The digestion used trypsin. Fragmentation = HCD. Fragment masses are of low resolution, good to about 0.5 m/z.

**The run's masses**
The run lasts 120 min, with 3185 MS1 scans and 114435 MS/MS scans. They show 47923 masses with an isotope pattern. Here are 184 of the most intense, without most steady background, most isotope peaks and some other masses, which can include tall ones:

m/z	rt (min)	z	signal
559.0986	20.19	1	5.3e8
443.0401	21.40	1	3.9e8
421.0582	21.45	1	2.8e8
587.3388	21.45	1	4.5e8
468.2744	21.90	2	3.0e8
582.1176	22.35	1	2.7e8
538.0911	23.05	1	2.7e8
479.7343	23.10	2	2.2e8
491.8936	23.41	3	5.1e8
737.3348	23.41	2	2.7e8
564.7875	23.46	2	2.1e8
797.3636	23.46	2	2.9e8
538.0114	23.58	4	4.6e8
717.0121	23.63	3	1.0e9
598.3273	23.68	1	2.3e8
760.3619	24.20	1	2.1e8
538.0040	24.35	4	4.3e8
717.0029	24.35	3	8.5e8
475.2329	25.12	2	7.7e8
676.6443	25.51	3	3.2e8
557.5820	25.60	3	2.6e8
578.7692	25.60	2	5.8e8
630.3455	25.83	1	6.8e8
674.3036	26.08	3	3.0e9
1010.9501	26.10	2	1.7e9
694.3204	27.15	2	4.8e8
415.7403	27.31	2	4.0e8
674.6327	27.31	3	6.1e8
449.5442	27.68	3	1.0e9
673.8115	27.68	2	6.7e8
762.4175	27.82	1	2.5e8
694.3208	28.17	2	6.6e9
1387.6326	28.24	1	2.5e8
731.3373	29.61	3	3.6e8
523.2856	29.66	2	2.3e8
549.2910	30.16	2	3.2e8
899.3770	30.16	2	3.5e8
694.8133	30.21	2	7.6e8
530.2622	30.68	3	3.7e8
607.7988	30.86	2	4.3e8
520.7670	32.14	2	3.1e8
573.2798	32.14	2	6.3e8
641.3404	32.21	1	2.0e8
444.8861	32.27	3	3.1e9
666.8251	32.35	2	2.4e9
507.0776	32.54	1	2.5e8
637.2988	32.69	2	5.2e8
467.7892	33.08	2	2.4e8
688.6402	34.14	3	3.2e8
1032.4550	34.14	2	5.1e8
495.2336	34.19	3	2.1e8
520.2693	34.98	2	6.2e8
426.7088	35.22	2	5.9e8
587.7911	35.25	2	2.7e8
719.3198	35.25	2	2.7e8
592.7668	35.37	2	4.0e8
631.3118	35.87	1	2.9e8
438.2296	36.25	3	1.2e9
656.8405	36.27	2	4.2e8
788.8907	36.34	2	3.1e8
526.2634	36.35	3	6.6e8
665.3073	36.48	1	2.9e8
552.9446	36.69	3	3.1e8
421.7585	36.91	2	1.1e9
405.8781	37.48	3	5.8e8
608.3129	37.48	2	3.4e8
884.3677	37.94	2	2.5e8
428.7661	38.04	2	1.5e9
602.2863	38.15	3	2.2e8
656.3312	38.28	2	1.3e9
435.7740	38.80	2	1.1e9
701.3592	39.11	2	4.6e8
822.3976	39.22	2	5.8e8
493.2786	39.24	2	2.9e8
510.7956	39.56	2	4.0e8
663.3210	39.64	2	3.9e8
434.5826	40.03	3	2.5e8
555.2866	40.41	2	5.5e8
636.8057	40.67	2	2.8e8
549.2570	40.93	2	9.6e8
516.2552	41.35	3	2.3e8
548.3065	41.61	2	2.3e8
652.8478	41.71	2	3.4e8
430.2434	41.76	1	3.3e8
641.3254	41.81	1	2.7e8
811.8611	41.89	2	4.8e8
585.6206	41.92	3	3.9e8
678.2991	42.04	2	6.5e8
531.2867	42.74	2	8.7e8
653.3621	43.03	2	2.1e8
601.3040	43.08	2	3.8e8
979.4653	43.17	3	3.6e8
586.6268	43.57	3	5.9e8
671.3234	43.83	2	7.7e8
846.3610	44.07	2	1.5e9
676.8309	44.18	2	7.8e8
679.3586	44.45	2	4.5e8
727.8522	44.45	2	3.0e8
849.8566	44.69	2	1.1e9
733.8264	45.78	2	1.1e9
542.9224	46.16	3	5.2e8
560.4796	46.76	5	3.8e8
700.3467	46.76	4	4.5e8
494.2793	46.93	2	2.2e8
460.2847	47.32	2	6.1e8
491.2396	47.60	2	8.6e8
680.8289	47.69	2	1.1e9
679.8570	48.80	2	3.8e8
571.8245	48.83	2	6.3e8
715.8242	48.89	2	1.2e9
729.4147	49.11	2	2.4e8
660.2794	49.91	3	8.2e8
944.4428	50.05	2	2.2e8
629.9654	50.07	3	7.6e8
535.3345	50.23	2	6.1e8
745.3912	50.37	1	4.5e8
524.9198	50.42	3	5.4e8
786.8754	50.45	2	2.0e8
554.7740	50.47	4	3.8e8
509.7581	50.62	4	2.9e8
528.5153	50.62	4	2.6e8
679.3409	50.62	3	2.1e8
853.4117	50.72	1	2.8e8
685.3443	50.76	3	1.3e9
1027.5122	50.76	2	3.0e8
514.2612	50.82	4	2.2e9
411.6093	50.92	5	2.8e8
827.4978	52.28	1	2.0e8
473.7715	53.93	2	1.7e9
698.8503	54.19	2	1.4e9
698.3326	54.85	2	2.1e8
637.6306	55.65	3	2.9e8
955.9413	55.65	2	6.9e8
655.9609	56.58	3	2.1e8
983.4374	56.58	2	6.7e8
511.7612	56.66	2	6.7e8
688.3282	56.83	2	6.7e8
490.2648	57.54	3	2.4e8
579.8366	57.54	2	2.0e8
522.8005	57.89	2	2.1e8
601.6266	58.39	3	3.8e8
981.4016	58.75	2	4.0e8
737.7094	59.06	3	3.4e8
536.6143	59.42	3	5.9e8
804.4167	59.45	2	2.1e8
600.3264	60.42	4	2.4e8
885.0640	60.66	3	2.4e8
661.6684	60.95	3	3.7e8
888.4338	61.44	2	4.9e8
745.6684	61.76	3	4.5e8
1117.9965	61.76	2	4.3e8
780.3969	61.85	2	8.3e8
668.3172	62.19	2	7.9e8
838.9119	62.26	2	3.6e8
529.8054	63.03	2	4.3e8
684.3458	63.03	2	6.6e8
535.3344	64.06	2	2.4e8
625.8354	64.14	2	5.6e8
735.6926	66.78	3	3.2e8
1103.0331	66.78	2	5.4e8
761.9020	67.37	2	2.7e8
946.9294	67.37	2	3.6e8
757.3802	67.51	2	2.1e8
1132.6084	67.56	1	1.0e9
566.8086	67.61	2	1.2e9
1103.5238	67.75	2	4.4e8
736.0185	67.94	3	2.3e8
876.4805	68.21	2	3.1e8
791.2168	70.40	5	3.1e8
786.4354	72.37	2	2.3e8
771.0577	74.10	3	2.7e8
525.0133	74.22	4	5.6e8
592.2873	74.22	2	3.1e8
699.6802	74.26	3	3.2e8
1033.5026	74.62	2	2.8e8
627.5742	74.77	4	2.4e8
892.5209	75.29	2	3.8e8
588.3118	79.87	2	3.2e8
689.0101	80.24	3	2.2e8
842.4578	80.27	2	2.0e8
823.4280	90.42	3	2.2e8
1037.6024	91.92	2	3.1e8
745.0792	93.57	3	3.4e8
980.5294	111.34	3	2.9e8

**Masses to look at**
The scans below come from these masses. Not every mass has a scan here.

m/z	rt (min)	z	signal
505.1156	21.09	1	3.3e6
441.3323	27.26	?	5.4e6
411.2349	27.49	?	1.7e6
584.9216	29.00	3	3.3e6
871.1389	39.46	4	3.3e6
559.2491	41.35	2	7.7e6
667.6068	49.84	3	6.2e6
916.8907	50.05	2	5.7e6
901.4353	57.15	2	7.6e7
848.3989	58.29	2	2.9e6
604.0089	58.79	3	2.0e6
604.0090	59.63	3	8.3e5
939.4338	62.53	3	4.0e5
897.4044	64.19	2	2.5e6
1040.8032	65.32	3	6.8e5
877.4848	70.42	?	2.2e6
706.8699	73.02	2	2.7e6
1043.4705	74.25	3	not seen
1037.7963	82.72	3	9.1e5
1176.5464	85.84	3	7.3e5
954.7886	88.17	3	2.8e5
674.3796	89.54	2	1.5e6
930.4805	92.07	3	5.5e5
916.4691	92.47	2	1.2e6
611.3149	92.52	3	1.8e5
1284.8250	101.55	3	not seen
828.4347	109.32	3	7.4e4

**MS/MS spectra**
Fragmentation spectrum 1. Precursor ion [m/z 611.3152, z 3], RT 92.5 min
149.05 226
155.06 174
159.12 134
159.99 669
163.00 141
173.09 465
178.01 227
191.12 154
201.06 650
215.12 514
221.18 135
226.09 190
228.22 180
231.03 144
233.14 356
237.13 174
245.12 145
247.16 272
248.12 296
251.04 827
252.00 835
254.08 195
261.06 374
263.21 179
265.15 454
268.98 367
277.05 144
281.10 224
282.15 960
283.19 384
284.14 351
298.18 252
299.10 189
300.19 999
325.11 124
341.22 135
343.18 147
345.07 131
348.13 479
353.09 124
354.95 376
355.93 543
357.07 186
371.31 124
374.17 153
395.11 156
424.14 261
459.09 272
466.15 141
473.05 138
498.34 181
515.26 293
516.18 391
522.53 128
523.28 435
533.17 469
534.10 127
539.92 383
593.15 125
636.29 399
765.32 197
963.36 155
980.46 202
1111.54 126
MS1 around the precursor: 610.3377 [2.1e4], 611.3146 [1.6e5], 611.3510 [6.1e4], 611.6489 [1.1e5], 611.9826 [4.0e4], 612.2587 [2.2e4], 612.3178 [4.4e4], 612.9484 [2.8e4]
Fragment matches: [(173.09, "a2+"), (201.06, "b2+"), (248.12, "y2+"), (348.13, "b3+"), (395.11, "y3+"), (466.15, "y4+"), (523.28, "y5+"), (636.29, "y6+"), (765.32, "y7+"), (980.46, "y9+"), (1111.54, "y10+")]
Call: AEFLIFMNTELGAFTK (99%)

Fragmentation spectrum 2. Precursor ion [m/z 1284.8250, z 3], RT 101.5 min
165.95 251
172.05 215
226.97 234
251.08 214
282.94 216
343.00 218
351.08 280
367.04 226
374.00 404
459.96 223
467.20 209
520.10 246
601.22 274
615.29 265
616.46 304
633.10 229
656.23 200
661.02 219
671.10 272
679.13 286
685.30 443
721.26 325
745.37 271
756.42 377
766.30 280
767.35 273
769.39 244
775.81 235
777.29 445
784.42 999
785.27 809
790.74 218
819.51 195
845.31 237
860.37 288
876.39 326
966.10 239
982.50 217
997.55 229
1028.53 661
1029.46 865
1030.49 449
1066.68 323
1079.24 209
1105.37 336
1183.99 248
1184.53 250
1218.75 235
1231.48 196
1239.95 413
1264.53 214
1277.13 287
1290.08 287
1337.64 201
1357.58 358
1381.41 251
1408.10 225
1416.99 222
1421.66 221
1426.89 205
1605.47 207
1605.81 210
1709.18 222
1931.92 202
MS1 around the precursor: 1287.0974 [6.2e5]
Fragment matches: none
Call: not identified

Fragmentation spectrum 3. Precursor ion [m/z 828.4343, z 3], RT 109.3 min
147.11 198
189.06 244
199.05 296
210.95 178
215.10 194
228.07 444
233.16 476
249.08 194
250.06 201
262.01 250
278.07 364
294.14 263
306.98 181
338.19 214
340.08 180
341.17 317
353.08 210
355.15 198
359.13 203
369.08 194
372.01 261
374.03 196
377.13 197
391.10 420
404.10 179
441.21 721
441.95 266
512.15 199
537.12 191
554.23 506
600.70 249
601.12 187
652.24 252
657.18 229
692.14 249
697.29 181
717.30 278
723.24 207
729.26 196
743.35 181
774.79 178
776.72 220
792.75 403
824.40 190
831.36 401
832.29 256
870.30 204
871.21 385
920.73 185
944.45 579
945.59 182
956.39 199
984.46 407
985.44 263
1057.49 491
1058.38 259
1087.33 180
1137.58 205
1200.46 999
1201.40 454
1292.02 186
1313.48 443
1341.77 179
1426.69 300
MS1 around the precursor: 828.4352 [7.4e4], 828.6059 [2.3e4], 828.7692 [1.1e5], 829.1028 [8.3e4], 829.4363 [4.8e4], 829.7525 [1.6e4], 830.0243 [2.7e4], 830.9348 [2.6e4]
Fragment matches: [(147.11, "y1+"), (233.16, "a2+"), (278.07, "y4++"), (294.14, "y2+"), (359.13, "b3-NH3+ or y5++"), (372.01, "b6++"), (441.21, "y3+"), (554.23, "y4+"), (600.70, "b10++"), (657.18, "b11++"), (717.30, "y5+"), (743.35, "b6+"), (831.36, "y6+"), (832.29, "y6+ M+1"), (871.21, "b7+ or y14++"), (944.45, "y7+"), (945.59, "y7+ M+1"), (956.39, "a8+ or b16-H2O++"), (984.46, "b8+"), (985.44, "b8+ M+1"), (1057.49, "y8+"), (1058.38, "y8+ M+1"), (1200.46, "b10+"), (1201.40, "b10+ M+1"), (1313.48, "b11+"), (1426.69, "b12+")]
Call: LFN(+0.98)DHDQLTDLILLNYIFFK (60%); or other (40%)

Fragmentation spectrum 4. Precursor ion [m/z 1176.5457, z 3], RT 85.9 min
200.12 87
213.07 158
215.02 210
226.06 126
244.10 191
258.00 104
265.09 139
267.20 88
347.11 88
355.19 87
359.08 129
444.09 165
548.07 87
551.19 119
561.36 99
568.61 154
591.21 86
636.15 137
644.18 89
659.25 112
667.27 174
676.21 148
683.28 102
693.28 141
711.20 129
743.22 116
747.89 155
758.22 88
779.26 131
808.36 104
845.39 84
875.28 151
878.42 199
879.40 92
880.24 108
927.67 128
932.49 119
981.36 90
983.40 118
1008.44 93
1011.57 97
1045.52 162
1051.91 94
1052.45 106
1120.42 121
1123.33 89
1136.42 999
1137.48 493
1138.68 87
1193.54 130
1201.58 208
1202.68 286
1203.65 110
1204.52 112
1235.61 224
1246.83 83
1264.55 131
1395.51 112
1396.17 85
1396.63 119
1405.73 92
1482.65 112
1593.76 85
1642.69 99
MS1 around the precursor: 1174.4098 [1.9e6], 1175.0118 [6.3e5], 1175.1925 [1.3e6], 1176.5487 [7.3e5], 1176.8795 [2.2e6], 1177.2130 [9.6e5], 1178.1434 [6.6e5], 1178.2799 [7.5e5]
Fragment matches: [(215.02, "a2+"), (226.06, "y2-H2O+ or b2-NH3+"), (244.10, "y2+"), (347.11, "y6++"), (693.28, "y6+"), (808.36, "y7+"), (878.42, "b8-H2O+ or y24+++"), (879.40, "y8+"), (1011.57, "y18++"), (1120.42, "b10-NH3+"), (1136.42, "y10+"), (1235.61, "y11+"), (1395.51, "y12+"), (1482.65, "y13+ or b27++"), (1593.76, "b15+"), (1642.69, "b30++")]
Call: ELPDPQESIQRAAASFFSASC(+57.02)VPC(+57.02)ADQSSFPK (90%)

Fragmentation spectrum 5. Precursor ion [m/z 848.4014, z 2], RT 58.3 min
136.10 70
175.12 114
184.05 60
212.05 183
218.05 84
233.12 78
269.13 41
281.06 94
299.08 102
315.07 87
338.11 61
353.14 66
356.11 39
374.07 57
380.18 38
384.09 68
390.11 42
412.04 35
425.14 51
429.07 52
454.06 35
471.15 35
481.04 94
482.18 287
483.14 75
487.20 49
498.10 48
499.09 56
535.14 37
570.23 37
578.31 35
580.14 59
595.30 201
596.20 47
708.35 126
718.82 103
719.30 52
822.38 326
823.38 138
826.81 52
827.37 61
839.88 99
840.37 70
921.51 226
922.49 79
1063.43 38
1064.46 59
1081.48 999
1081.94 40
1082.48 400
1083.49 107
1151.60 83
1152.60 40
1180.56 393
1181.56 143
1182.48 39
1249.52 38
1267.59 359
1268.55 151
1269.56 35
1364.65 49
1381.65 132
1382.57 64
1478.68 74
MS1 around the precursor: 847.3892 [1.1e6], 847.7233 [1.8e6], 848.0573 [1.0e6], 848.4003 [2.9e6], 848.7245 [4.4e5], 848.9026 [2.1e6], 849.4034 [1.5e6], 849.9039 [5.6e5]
Fragment matches: [(136.10, "immonium Y"), (175.12, "y1+"), (218.05, "b2+"), (315.07, "b3+"), (338.11, "y2+"), (412.04, "b4-NH3+"), (425.14, "y3+"), (429.07, "b4+"), (482.18, "y4+"), (483.14, "y4+ M+1"), (498.10, "b5-H2O+"), (499.09, "b5-NH3+"), (578.31, "y5-NH3+"), (595.30, "y5+"), (596.20, "y5+ M+1"), (708.35, "y6+"), (822.38, "y7+"), (823.38, "y7+ M+1"), (921.51, "y8+"), (922.49, "y8+ M+1"), (1063.43, "y9-H2O+"), (1064.46, "y9-NH3+"), (1081.48, "y9+"), (1180.56, "y10+"), (1181.56, "y10+ M+1"), (1249.52, "y11-H2O+"), (1267.59, "y11+"), (1268.55, "y11+ M+1"), (1364.65, "y12-NH3+"), (1381.65, "y12+"), (1382.57, "y12+ M+1"), (1478.68, "y13+")]
Call: C(+57.02)GPNSVC(+57.02)VNLLGSYR (99%)

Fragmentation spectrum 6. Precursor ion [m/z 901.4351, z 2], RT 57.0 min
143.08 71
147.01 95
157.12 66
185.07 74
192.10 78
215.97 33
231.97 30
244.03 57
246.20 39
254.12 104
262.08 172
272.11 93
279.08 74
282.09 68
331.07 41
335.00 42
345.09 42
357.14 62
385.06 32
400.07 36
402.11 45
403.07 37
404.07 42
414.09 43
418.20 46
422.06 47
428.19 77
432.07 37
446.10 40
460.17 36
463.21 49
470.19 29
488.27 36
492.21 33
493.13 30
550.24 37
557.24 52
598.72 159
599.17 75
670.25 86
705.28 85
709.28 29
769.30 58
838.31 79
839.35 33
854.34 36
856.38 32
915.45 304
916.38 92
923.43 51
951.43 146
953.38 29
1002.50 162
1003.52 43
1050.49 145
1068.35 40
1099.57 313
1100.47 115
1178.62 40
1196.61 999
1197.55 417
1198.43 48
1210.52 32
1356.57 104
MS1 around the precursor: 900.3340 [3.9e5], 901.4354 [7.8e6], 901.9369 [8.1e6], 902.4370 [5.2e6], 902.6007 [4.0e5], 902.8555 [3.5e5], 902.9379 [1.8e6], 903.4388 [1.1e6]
Fragment matches: none
Call: unknown

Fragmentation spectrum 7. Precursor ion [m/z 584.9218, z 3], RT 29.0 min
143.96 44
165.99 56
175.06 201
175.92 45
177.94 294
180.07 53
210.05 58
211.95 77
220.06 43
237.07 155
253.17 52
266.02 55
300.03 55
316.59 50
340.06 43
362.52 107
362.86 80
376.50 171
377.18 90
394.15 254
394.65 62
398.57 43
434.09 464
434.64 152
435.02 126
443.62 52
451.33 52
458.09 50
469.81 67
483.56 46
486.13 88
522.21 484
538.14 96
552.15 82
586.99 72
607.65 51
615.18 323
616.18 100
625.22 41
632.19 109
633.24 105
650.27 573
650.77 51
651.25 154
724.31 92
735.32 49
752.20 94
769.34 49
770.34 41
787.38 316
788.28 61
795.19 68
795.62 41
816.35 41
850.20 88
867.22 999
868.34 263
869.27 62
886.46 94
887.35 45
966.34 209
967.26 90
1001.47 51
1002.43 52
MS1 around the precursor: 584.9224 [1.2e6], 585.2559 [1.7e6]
Fragment matches: [(175.06, "y1+"), (300.03, "b2+"), (340.06, "b3-NH3+"), (376.50, "b6++"), (394.15, "y6++"), (434.09, "b7++"), (443.62, "y7++"), (458.09, "a4+"), (486.13, "b4+"), (522.21, "y4+"), (552.15, "b9++"), (615.18, "b5+"), (632.19, "y5-H2O+"), (650.27, "y5+"), (752.20, "b6+"), (769.34, "y6-H2O+"), (787.38, "y6+"), (788.28, "y6+ M+1"), (850.20, "b7-NH3+"), (867.22, "b7+"), (868.34, "b7+ M+1"), (886.46, "y7+"), (887.35, "y7+ M+1"), (966.34, "b8+"), (967.26, "b8+ M+1"), (1001.47, "y8+")]
Call: C(+39.99)RGEEHDVHQAFER (75%); or other (25%)

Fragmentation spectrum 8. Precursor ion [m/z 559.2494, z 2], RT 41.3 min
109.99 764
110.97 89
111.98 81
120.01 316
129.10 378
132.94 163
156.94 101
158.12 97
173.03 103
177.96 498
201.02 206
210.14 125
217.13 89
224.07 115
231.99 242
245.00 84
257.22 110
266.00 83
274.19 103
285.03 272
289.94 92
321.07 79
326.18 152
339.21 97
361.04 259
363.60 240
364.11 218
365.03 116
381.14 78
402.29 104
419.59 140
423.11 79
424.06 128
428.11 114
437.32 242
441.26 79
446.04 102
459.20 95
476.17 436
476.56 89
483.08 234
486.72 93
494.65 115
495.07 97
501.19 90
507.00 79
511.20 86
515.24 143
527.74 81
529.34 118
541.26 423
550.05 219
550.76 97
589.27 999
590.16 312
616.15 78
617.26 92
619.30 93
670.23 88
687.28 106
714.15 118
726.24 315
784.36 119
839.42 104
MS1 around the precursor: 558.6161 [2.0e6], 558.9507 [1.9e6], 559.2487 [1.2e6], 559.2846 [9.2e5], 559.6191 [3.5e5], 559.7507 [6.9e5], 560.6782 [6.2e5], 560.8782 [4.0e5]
Fragment matches: [(109.99, "immonium H"), (120.01, "immonium F"), (231.99, "y2+"), (245.00, "b2+"), (361.04, "y3+"), (363.60, "y6++"), (437.32, "y7++"), (476.17, "y4+"), (494.65, "y8++"), (550.05, "parent-H2O++"), (589.27, "y5+"), (590.16, "y5+ M+1"), (726.24, "y6+")]
Call: EDFHLDEGR (99%)

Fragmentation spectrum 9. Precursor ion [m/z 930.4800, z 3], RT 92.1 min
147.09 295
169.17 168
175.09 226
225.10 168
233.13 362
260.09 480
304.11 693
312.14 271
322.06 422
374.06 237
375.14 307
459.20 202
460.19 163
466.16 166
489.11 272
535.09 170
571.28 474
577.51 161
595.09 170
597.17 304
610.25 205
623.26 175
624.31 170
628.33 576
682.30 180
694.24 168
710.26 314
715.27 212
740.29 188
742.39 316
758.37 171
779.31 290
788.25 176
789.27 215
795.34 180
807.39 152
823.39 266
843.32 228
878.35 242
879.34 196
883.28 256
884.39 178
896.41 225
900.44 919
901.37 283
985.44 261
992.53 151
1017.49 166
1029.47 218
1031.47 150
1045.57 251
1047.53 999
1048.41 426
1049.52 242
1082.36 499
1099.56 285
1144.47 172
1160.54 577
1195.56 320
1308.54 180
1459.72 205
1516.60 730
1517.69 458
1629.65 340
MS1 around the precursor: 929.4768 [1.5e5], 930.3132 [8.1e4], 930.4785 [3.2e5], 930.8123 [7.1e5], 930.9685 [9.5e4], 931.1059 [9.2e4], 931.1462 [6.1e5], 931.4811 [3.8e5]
Fragment matches: [(147.09, "y1+"), (175.09, "b2+"), (260.09, "y2+"), (304.11, "b3-H2O+"), (322.06, "b3+"), (375.14, "y3+"), (571.28, "y5+"), (595.09, "b5+ or y17+++"), (610.25, "y6-H2O+"), (628.33, "y6+"), (694.24, "b6+"), (742.39, "y7+"), (779.31, "a7+"), (789.27, "b7-H2O+"), (795.34, "y15++"), (807.39, "b7+"), (823.39, "y16++ or y23+++"), (843.32, "y8+"), (900.44, "y9+"), (901.37, "y9+ M+1"), (1029.47, "y10-H2O+"), (1047.53, "y10+"), (1048.41, "y10+ M+1"), (1144.47, "b10+"), (1160.54, "y11+"), (1308.54, "y24++"), (1459.72, "y14+"), (1516.60, "b14+"), (1517.69, "b14+ M+1"), (1629.65, "b15+")]
Call: SSFIC(+57.02)VLLSHGEEGIIFGTNGPVDLK (99%)

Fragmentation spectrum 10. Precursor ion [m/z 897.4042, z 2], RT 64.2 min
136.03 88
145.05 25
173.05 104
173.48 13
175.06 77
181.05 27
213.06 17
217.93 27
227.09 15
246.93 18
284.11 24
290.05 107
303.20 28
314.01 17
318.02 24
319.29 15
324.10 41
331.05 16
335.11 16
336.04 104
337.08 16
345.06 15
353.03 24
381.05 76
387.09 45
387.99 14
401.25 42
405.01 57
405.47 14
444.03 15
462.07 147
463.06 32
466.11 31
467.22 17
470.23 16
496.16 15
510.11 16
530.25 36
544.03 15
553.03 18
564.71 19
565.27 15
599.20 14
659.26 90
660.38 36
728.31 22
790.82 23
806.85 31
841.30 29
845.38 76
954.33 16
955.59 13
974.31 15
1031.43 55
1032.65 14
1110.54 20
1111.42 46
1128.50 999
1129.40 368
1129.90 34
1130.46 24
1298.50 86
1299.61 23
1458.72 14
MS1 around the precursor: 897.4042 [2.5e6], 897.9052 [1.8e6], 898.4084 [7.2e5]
Fragment matches: [(136.03, "immonium Y"), (145.05, "a1+"), (173.05, "b1+"), (175.06, "y1+"), (318.02, "b2-H2O+"), (336.04, "b2+"), (401.25, "y3+"), (530.25, "y4+"), (659.26, "y5+"), (660.38, "y5+ M+1"), (845.38, "y7+"), (1031.43, "y9+"), (1111.42, "y10-NH3+"), (1128.50, "y10+"), (1129.40, "y10+ M+1"), (1298.50, "y12+"), (1299.61, "y12+ M+1")]
Call: (+43.01)-EYC(+57.02)GIPGEADEELLR (90%)

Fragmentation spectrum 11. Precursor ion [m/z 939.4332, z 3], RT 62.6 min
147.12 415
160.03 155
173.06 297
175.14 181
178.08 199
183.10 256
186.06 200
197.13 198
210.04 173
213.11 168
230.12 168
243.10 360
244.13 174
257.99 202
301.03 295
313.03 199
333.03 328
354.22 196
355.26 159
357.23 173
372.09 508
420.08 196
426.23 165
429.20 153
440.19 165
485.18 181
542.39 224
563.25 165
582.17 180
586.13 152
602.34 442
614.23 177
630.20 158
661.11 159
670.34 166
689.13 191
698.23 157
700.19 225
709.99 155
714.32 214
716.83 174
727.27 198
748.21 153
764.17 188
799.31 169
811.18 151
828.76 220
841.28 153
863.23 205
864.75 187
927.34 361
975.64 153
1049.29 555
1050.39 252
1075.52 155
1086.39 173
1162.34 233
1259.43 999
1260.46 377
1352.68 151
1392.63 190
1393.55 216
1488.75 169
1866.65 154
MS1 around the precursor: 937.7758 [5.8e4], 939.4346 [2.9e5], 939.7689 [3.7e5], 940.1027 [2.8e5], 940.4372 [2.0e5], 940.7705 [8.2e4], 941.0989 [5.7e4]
Fragment matches: [(147.12, "y1+"), (173.06, "b2+"), (243.10, "b5++"), (301.03, "b3+"), (333.03, "y2+"), (372.09, "b4+"), (485.18, "b5+"), (563.25, "y4+"), (614.23, "b6+"), (630.20, "y11++"), (727.27, "b7+"), (748.21, "y6+"), (863.23, "y7+"), (1049.29, "y9+"), (1050.39, "y9+ M+1"), (1162.34, "y10+"), (1259.43, "y11+"), (1260.46, "y11+ M+1")]
Call: DGQALELADSTQTQVPLGEDGQDDWK (99%)

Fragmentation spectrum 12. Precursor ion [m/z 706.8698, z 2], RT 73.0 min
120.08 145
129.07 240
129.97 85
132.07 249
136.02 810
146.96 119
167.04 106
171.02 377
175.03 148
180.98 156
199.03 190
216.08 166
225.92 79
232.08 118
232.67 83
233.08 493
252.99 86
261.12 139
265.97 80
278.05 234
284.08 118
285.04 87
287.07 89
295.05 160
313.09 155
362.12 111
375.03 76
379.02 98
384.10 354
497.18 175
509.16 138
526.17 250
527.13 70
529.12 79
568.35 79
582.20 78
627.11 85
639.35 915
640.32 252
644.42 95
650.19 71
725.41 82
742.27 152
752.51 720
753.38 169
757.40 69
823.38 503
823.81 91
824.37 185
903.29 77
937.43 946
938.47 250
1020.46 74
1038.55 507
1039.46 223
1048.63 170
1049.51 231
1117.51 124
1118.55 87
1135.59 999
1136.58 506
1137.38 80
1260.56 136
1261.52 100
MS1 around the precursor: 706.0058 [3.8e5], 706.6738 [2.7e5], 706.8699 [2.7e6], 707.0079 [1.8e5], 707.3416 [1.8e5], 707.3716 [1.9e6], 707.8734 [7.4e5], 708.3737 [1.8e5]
Fragment matches: [(120.08, "immonium F"), (175.03, "y1+"), (232.08, "y2+"), (261.12, "b2-NH3+"), (278.05, "b2+"), (362.12, "y3-NH3+"), (375.03, "b3+"), (379.02, "y3+"), (509.16, "y4-NH3+"), (526.17, "y4+"), (527.13, "y4+ M+1"), (568.35, "y10++"), (639.35, "y5+"), (640.32, "y5+ M+1"), (752.51, "y6+"), (753.38, "y6+ M+1"), (757.40, "b7-NH3+"), (823.38, "y7+"), (937.43, "y8+"), (938.47, "y8+ M+1"), (1020.46, "y9-H2O+"), (1038.55, "y9+"), (1039.46, "y9+ M+1"), (1135.59, "y10+"), (1136.58, "y10+ M+1")]
Call: YNPTNAILFFGR (99%)

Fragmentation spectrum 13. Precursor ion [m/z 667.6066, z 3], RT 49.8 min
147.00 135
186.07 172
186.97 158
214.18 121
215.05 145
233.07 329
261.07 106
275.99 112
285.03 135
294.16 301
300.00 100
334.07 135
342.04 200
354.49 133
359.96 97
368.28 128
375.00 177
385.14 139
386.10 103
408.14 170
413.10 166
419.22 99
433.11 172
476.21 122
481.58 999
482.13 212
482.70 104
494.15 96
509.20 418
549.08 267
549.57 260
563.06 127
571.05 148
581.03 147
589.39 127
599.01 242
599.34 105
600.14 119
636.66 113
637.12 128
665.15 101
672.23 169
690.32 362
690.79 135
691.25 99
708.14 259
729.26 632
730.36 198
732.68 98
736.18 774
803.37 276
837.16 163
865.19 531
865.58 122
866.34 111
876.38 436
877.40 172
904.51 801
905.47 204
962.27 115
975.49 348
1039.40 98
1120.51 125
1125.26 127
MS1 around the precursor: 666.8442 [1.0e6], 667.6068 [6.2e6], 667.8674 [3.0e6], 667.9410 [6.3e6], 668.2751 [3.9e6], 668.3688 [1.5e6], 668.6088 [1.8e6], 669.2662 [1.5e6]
Fragment matches: [(147.00, "y1+"), (215.05, "b2+"), (294.16, "y2+"), (300.00, "b5++"), (375.00, "b3+"), (433.11, "b7++"), (481.58, "b8++"), (509.20, "y5+"), (563.06, "b9++"), (599.01, "b5+"), (637.12, "b10++"), (665.15, "b11++"), (672.23, "y6+"), (708.14, "a6+"), (729.26, "y7+"), (730.36, "y7+ M+1"), (736.18, "b6+"), (865.19, "b7+"), (876.38, "y8+"), (877.40, "y8+ M+1"), (962.27, "b8+"), (1039.40, "y9+"), (1125.26, "b9+")]
Call: C(+39.99)AC(+57.02)SHHEPYFGYSGAFK (75%); or other (25%)

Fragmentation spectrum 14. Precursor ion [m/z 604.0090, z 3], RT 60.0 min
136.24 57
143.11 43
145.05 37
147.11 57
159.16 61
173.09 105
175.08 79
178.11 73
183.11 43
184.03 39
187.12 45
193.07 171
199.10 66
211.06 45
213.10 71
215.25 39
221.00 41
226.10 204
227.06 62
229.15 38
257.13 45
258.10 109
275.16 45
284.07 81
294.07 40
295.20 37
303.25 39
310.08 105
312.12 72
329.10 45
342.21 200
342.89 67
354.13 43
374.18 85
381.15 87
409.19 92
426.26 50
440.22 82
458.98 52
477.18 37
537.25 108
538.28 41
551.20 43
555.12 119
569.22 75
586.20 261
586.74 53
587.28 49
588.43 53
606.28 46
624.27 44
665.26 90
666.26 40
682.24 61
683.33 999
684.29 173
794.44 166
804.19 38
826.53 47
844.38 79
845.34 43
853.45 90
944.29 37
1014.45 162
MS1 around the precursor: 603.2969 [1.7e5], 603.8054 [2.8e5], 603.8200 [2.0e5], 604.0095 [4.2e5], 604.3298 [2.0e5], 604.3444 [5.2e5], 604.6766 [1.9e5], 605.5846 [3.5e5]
Fragment matches: [(147.11, "y1+"), (193.07, "a2+"), (221.00, "b2+"), (257.13, "y2-H2O+"), (258.10, "y2-NH3+"), (275.16, "y2+"), (342.21, "y6++"), (374.18, "y3+"), (586.20, "y5+"), (665.26, "y6-H2O+"), (683.33, "y6+"), (684.29, "y6+ M+1"), (844.38, "b8+"), (845.34, "b8+ M+1"), (853.45, "y8+"), (1014.45, "b10+")]
Call: GYPKPLTSLGLPPDVQK (99%)

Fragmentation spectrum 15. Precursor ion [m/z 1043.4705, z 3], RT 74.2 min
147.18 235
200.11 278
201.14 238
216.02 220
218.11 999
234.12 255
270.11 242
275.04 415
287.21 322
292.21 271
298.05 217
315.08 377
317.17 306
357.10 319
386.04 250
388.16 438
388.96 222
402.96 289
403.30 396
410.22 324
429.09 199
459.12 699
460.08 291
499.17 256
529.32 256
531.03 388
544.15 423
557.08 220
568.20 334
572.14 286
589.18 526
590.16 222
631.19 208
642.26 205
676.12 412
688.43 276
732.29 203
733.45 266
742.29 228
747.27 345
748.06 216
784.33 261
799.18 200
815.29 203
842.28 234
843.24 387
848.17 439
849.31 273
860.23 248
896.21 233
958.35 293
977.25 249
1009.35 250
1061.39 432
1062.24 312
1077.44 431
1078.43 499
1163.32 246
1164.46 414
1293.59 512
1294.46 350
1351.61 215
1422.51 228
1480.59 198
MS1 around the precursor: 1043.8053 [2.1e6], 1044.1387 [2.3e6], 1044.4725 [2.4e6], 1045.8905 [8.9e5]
Fragment matches: [(147.18, "y1+"), (200.11, "y2-H2O+"), (218.11, "y2+"), (275.04, "b2+"), (317.17, "y3+"), (386.04, "b3-NH3+"), (388.16, "y4+"), (402.96, "b3+"), (459.12, "y5+"), (460.08, "y5+ M+1"), (572.14, "b4-NH3+"), (589.18, "b4+"), (590.16, "b4+ M+1"), (676.12, "b5+"), (732.29, "y7+"), (747.27, "b6+"), (842.28, "b7-H2O+"), (860.23, "b7+"), (958.35, "y9-H2O+"), (1061.39, "b10+"), (1062.24, "b10+ M+1"), (1077.44, "y10+"), (1164.46, "y11+"), (1293.59, "y12+"), (1294.46, "y12+ M+1"), (1422.51, "y13+")]
Call: C(+57.02)NQWSALSGGILTC(+57.02)TGEESTEDC(+57.02)IAAVAK (99%)

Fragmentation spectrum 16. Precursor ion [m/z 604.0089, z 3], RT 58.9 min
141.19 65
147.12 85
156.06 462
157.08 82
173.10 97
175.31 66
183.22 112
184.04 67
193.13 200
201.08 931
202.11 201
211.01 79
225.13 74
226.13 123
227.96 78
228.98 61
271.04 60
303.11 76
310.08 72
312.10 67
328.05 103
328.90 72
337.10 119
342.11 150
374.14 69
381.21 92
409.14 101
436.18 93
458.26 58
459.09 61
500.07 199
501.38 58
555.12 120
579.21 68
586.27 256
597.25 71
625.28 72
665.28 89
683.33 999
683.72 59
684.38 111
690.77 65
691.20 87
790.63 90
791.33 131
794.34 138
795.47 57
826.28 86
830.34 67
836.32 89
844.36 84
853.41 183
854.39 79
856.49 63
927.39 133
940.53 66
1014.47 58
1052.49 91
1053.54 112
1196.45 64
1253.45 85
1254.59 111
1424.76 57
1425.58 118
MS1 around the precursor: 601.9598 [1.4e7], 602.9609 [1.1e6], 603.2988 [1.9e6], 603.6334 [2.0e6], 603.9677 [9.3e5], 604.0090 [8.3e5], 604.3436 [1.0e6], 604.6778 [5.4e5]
The same precursor as scan 14. Shared peaks include that scan's b8+, b10+, y1+, y3+, y5+, y6+, y6++ and y8+.
Fragment matches: [(147.12, "y1+"), (193.13, "a2+"), (342.11, "y6++"), (374.14, "y3+"), (586.27, "y5+"), (625.28, "y12-H2O++"), (665.28, "y6-H2O+"), (683.33, "y6+"), (836.32, "y8-NH3+"), (844.36, "b8+"), (853.41, "y8+"), (854.39, "y8+ M+1"), (940.53, "b9-NH3+"), (1014.47, "b10+"), (1053.54, "y10+")]
Call: GYPKPLTSLGLPPDVQK (99%)

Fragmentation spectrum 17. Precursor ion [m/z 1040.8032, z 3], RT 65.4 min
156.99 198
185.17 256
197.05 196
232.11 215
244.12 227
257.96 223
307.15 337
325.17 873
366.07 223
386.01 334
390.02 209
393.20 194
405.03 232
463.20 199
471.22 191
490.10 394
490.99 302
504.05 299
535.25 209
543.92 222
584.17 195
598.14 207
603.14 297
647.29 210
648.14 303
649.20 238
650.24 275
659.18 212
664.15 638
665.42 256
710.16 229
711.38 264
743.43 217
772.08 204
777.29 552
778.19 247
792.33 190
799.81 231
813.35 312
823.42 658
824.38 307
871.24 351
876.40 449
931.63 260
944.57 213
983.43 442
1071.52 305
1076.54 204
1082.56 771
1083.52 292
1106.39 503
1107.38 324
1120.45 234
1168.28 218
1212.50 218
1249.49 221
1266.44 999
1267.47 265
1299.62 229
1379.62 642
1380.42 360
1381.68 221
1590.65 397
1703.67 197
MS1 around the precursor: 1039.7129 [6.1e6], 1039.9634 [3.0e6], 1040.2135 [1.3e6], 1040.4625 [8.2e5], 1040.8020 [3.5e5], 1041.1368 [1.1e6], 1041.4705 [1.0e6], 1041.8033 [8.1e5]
Fragment matches: [(307.15, "b3-H2O+"), (325.17, "b3+"), (647.29, "y5-NH3+"), (664.15, "y5+"), (777.29, "y6+"), (778.19, "y6+ M+1"), (823.42, "b7+"), (824.38, "b7+ M+1"), (871.24, "b15++"), (876.40, "y7+"), (983.43, "b8+"), (1082.56, "b9+"), (1083.52, "b9+ M+1"), (1106.39, "y9+"), (1107.38, "y9+ M+1"), (1249.49, "y10-NH3+"), (1266.44, "y10+"), (1267.47, "y10+ M+1"), (1379.62, "y11+"), (1380.42, "y11+ M+1")]
Call: KPVPC(+57.02)QIC(+57.02)VC(+57.02)DNGNVLC(+57.02)DDVIC(+57.02)DELK (90%)

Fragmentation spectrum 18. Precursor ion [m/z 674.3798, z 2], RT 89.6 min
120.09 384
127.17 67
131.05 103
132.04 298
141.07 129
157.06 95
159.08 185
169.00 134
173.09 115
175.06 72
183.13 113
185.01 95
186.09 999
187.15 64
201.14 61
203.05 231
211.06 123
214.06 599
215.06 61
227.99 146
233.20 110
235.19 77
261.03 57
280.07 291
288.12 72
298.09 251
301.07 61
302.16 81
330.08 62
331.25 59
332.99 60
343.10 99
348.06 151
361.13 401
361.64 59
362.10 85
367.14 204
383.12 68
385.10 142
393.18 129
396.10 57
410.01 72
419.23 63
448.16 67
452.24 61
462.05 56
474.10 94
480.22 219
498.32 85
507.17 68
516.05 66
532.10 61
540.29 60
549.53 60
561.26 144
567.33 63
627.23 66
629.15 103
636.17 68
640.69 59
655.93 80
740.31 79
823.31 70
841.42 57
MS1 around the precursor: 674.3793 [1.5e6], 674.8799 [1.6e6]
Fragment matches: [(120.09, "immonium F"), (132.04, "y1+"), (185.01, "y2-H2O+"), (186.09, "a2+"), (203.05, "y2+"), (214.06, "b2+"), (343.10, "b3-H2O+"), (361.13, "b3+"), (474.10, "b4+"), (561.26, "b5+"), (841.42, "b8-NH3+")]
Call: NVFISPLSISSAL (50%); or NVFISPLSLSSAL (50%)
The I/L forms fit the peaks equally well.

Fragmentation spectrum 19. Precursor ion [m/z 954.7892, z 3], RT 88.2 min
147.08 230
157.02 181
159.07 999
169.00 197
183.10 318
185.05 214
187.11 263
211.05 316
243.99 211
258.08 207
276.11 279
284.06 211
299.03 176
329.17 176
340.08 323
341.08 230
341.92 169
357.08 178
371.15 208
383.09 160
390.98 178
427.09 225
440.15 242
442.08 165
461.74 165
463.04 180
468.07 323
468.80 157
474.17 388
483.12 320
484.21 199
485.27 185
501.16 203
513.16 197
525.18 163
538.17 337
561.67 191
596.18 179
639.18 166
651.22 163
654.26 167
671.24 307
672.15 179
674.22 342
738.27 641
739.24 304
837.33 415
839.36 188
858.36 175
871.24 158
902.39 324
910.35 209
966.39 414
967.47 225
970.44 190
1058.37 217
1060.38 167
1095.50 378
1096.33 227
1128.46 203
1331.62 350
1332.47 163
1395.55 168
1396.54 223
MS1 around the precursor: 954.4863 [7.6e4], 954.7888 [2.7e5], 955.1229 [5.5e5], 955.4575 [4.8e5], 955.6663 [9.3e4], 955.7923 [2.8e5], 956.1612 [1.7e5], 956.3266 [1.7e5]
Fragment matches: [(147.08, "y1+"), (159.07, "immonium W"), (169.00, "b2-H2O+"), (187.11, "b2+"), (258.08, "y2-H2O+"), (276.11, "y2+"), (501.16, "b5+"), (538.17, "y4+"), (596.18, "b6-H2O+"), (651.22, "y5+"), (654.26, "b7-NH3+"), (671.24, "b7+"), (738.27, "y6+"), (739.24, "y6+ M+1"), (837.33, "y7+"), (839.36, "b8-H2O+"), (902.39, "y16-H2O++"), (966.39, "y8+"), (967.47, "y8+ M+1"), (970.44, "b9+"), (1095.50, "y9+"), (1096.33, "y9+ M+1"), (1128.46, "b11+"), (1395.55, "y12+")]
Call: SVQGELGWIASPLEGGWEEVSIM(+15.99)DEK (99%)

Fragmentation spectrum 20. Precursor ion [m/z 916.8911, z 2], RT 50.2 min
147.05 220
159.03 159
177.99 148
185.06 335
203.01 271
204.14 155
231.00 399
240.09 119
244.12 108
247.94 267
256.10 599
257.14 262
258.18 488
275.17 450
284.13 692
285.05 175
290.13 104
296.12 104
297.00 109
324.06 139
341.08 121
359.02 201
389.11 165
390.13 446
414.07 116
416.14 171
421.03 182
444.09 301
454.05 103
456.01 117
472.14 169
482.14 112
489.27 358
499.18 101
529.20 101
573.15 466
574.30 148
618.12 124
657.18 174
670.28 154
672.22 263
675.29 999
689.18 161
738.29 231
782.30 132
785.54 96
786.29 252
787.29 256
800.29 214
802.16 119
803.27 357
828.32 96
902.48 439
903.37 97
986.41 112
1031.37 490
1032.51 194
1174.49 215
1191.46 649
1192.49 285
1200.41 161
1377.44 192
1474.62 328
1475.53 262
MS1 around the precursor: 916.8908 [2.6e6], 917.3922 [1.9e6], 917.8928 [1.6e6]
Fragment matches: [(147.05, "y1+"), (159.03, "immonium W"), (203.01, "a2+"), (231.00, "b2+"), (275.17, "y2+"), (341.08, "b3-H2O+"), (359.02, "b3+"), (390.13, "y3+"), (456.01, "b4+"), (472.14, "y4-NH3+"), (489.27, "y4+"), (618.12, "y5+"), (657.18, "y6-H2O+"), (675.29, "y6+"), (689.18, "y11++"), (738.29, "y12++"), (786.29, "y7-NH3+"), (802.16, "b6+"), (803.27, "y7+"), (902.48, "y8+"), (903.37, "y8+ M+1"), (1031.37, "y9+"), (1032.51, "y9+ M+1"), (1174.49, "y10-NH3+"), (1191.46, "y10+"), (1192.49, "y10+ M+1"), (1377.44, "y11+"), (1474.62, "y12+"), (1475.53, "y12+ M+1")]
Call: DDQPWC(+57.02)EVQGEVDQK (99%)

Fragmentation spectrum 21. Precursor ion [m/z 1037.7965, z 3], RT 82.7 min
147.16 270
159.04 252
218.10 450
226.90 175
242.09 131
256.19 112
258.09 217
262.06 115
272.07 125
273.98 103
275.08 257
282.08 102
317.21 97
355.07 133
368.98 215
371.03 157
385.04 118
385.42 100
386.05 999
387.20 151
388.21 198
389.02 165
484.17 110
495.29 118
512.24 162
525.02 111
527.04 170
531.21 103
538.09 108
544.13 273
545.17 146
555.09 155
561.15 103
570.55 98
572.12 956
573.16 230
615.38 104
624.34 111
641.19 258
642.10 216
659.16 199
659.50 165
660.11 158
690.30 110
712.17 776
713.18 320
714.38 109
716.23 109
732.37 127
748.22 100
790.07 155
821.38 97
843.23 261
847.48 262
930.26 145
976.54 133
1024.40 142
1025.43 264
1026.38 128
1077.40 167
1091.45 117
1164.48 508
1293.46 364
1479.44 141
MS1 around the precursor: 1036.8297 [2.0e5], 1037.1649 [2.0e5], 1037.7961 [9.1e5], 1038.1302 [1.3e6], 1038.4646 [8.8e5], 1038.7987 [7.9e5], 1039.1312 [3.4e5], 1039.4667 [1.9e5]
Against scan 15, this peptide measures about 17.02 Da lighter. Shared peaks include that scan's y1+, y2+, y3+, y4+, y7+, y10+, y11+ and y12+. Shifted by that mass: scan 15's b3+ to 386.05, b5+ to 659.16, b7+ to 843.23.
Fragment matches: [(147.16, "y1+"), (159.04, "immonium W"), (218.10, "y2+"), (258.09, "b2-NH3+"), (275.08, "b2+"), (317.21, "y3+"), (368.98, "b3-NH3+"), (386.05, "b3+"), (387.20, "b3+ M+1"), (388.21, "y4+"), (544.13, "a4+"), (572.12, "b4+ or y6+"), (641.19, "b5-H2O+"), (659.16, "b5+"), (712.17, "b6-H2O+ or y13++"), (732.37, "y7+"), (843.23, "b7+"), (847.48, "y8+"), (930.26, "b8+"), (976.54, "y9+"), (1077.40, "y10+"), (1091.45, "y21++"), (1164.48, "y11+"), (1293.46, "y12+"), (1479.44, "y14+")]
Call: C(+57.02)NQ(-17.03)WSALSGGILTC(+57.02)TGEESTEDC(+57.02)IAAVAK (55%); or C(+57.02)N(-17.03)QWSALSGGILTC(+57.02)TGEESTEDC(+57.02)IAAVAK (15%); or other (30%)
The fragments leave the site open.

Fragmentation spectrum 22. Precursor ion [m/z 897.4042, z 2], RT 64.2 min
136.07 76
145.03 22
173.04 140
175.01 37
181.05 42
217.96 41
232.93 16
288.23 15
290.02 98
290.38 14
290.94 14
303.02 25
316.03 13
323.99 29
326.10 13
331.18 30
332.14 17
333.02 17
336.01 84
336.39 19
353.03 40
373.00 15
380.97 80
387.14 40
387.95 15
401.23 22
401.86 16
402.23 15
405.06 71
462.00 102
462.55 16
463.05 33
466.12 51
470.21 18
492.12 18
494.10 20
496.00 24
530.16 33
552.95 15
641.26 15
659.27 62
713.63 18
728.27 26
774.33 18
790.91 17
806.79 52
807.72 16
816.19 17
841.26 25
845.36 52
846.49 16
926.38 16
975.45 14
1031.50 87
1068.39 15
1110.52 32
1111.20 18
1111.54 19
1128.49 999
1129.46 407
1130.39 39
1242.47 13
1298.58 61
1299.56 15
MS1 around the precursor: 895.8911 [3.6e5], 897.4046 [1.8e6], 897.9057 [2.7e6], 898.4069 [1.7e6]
The same precursor as scan 10 and at about the same time. The peaks in common include that scan's y1+, y3+, y4+, y5+, y7+, y9+, y10+ and y12+.
Fragment matches: [(136.07, "immonium Y"), (145.03, "a1+"), (173.04, "b1+"), (175.01, "y1+"), (336.01, "b2+"), (401.23, "y3+"), (496.00, "b3+"), (530.16, "y4+"), (659.27, "y5+"), (774.33, "y6+"), (845.36, "y7+"), (846.49, "y7+ M+1"), (1031.50, "y9+"), (1110.52, "y10-H2O+"), (1128.49, "y10+"), (1129.46, "y10+ M+1"), (1298.58, "y12+"), (1299.56, "y12+ M+1")]
Call: (+43.01)-EYC(+57.02)GIPGEADEELLR (90%)

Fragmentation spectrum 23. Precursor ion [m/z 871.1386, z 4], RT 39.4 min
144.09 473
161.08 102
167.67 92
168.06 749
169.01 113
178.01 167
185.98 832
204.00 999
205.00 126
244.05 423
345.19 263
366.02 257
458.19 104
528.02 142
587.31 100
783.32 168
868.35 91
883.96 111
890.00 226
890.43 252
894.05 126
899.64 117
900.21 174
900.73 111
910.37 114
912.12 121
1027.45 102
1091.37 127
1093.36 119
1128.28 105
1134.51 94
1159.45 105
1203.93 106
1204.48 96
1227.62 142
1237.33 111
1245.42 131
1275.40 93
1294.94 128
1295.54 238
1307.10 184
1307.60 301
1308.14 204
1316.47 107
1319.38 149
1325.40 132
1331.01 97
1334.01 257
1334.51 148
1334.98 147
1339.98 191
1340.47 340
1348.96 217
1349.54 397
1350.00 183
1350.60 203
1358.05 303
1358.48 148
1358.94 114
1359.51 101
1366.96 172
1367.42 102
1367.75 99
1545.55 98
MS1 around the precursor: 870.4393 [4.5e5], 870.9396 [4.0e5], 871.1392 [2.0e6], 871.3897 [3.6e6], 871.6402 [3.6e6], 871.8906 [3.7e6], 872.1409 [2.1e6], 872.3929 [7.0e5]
Fragment matches: none
Call: no peptide assigned

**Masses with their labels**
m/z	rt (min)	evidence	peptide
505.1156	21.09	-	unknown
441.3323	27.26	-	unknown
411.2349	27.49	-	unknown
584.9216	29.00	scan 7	C(+39.99)RGEEHDVHQAFER (uncertain)
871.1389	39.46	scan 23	unknown
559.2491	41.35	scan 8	EDFHLDEGR
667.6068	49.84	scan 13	C(+39.99)AC(+57.02)SHHEPYFGYSGAFK (uncertain)
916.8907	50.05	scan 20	DDQPWC(+57.02)EVQGEVDQK
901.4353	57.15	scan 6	unknown
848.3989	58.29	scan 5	C(+57.02)GPNSVC(+57.02)VNLLGSYR
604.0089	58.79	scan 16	GYPKPLTSLGLPPDVQK
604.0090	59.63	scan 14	GYPKPLTSLGLPPDVQK
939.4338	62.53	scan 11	DGQALELADSTQTQVPLGEDGQDDWK
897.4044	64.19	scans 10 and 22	(+43.01)-EYC(+57.02)GIPGEADEELLR
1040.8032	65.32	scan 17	KPVPC(+57.02)QIC(+57.02)VC(+57.02)DNGNVLC(+57.02)DDVIC(+57.02)DELK
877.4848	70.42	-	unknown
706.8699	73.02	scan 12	YNPTNAILFFGR
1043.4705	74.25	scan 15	C(+57.02)NQWSALSGGILTC(+57.02)TGEESTEDC(+57.02)IAAVAK
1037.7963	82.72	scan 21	C(+57.02)NQ(-17.03)WSALSGGILTC(+57.02)TGEESTEDC(+57.02)IAAVAK (uncertain)
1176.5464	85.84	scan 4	ELPDPQESIQRAAASFFSASC(+57.02)VPC(+57.02)ADQSSFPK
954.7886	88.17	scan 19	SVQGELGWIASPLEGGWEEVSIM(+15.99)DEK
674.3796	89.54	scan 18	NVFISPLSISSAL (I or L uncertain)
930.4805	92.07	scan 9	SSFIC(+57.02)VLLSHGEEGIIFGTNGPVDLK
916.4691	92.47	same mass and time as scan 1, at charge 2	AEFLIFMNTELGAFTK
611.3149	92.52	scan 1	AEFLIFMNTELGAFTK
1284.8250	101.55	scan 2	unknown
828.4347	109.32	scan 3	LFN(+0.98)DHDQLTDLILLNYIFFK (uncertain)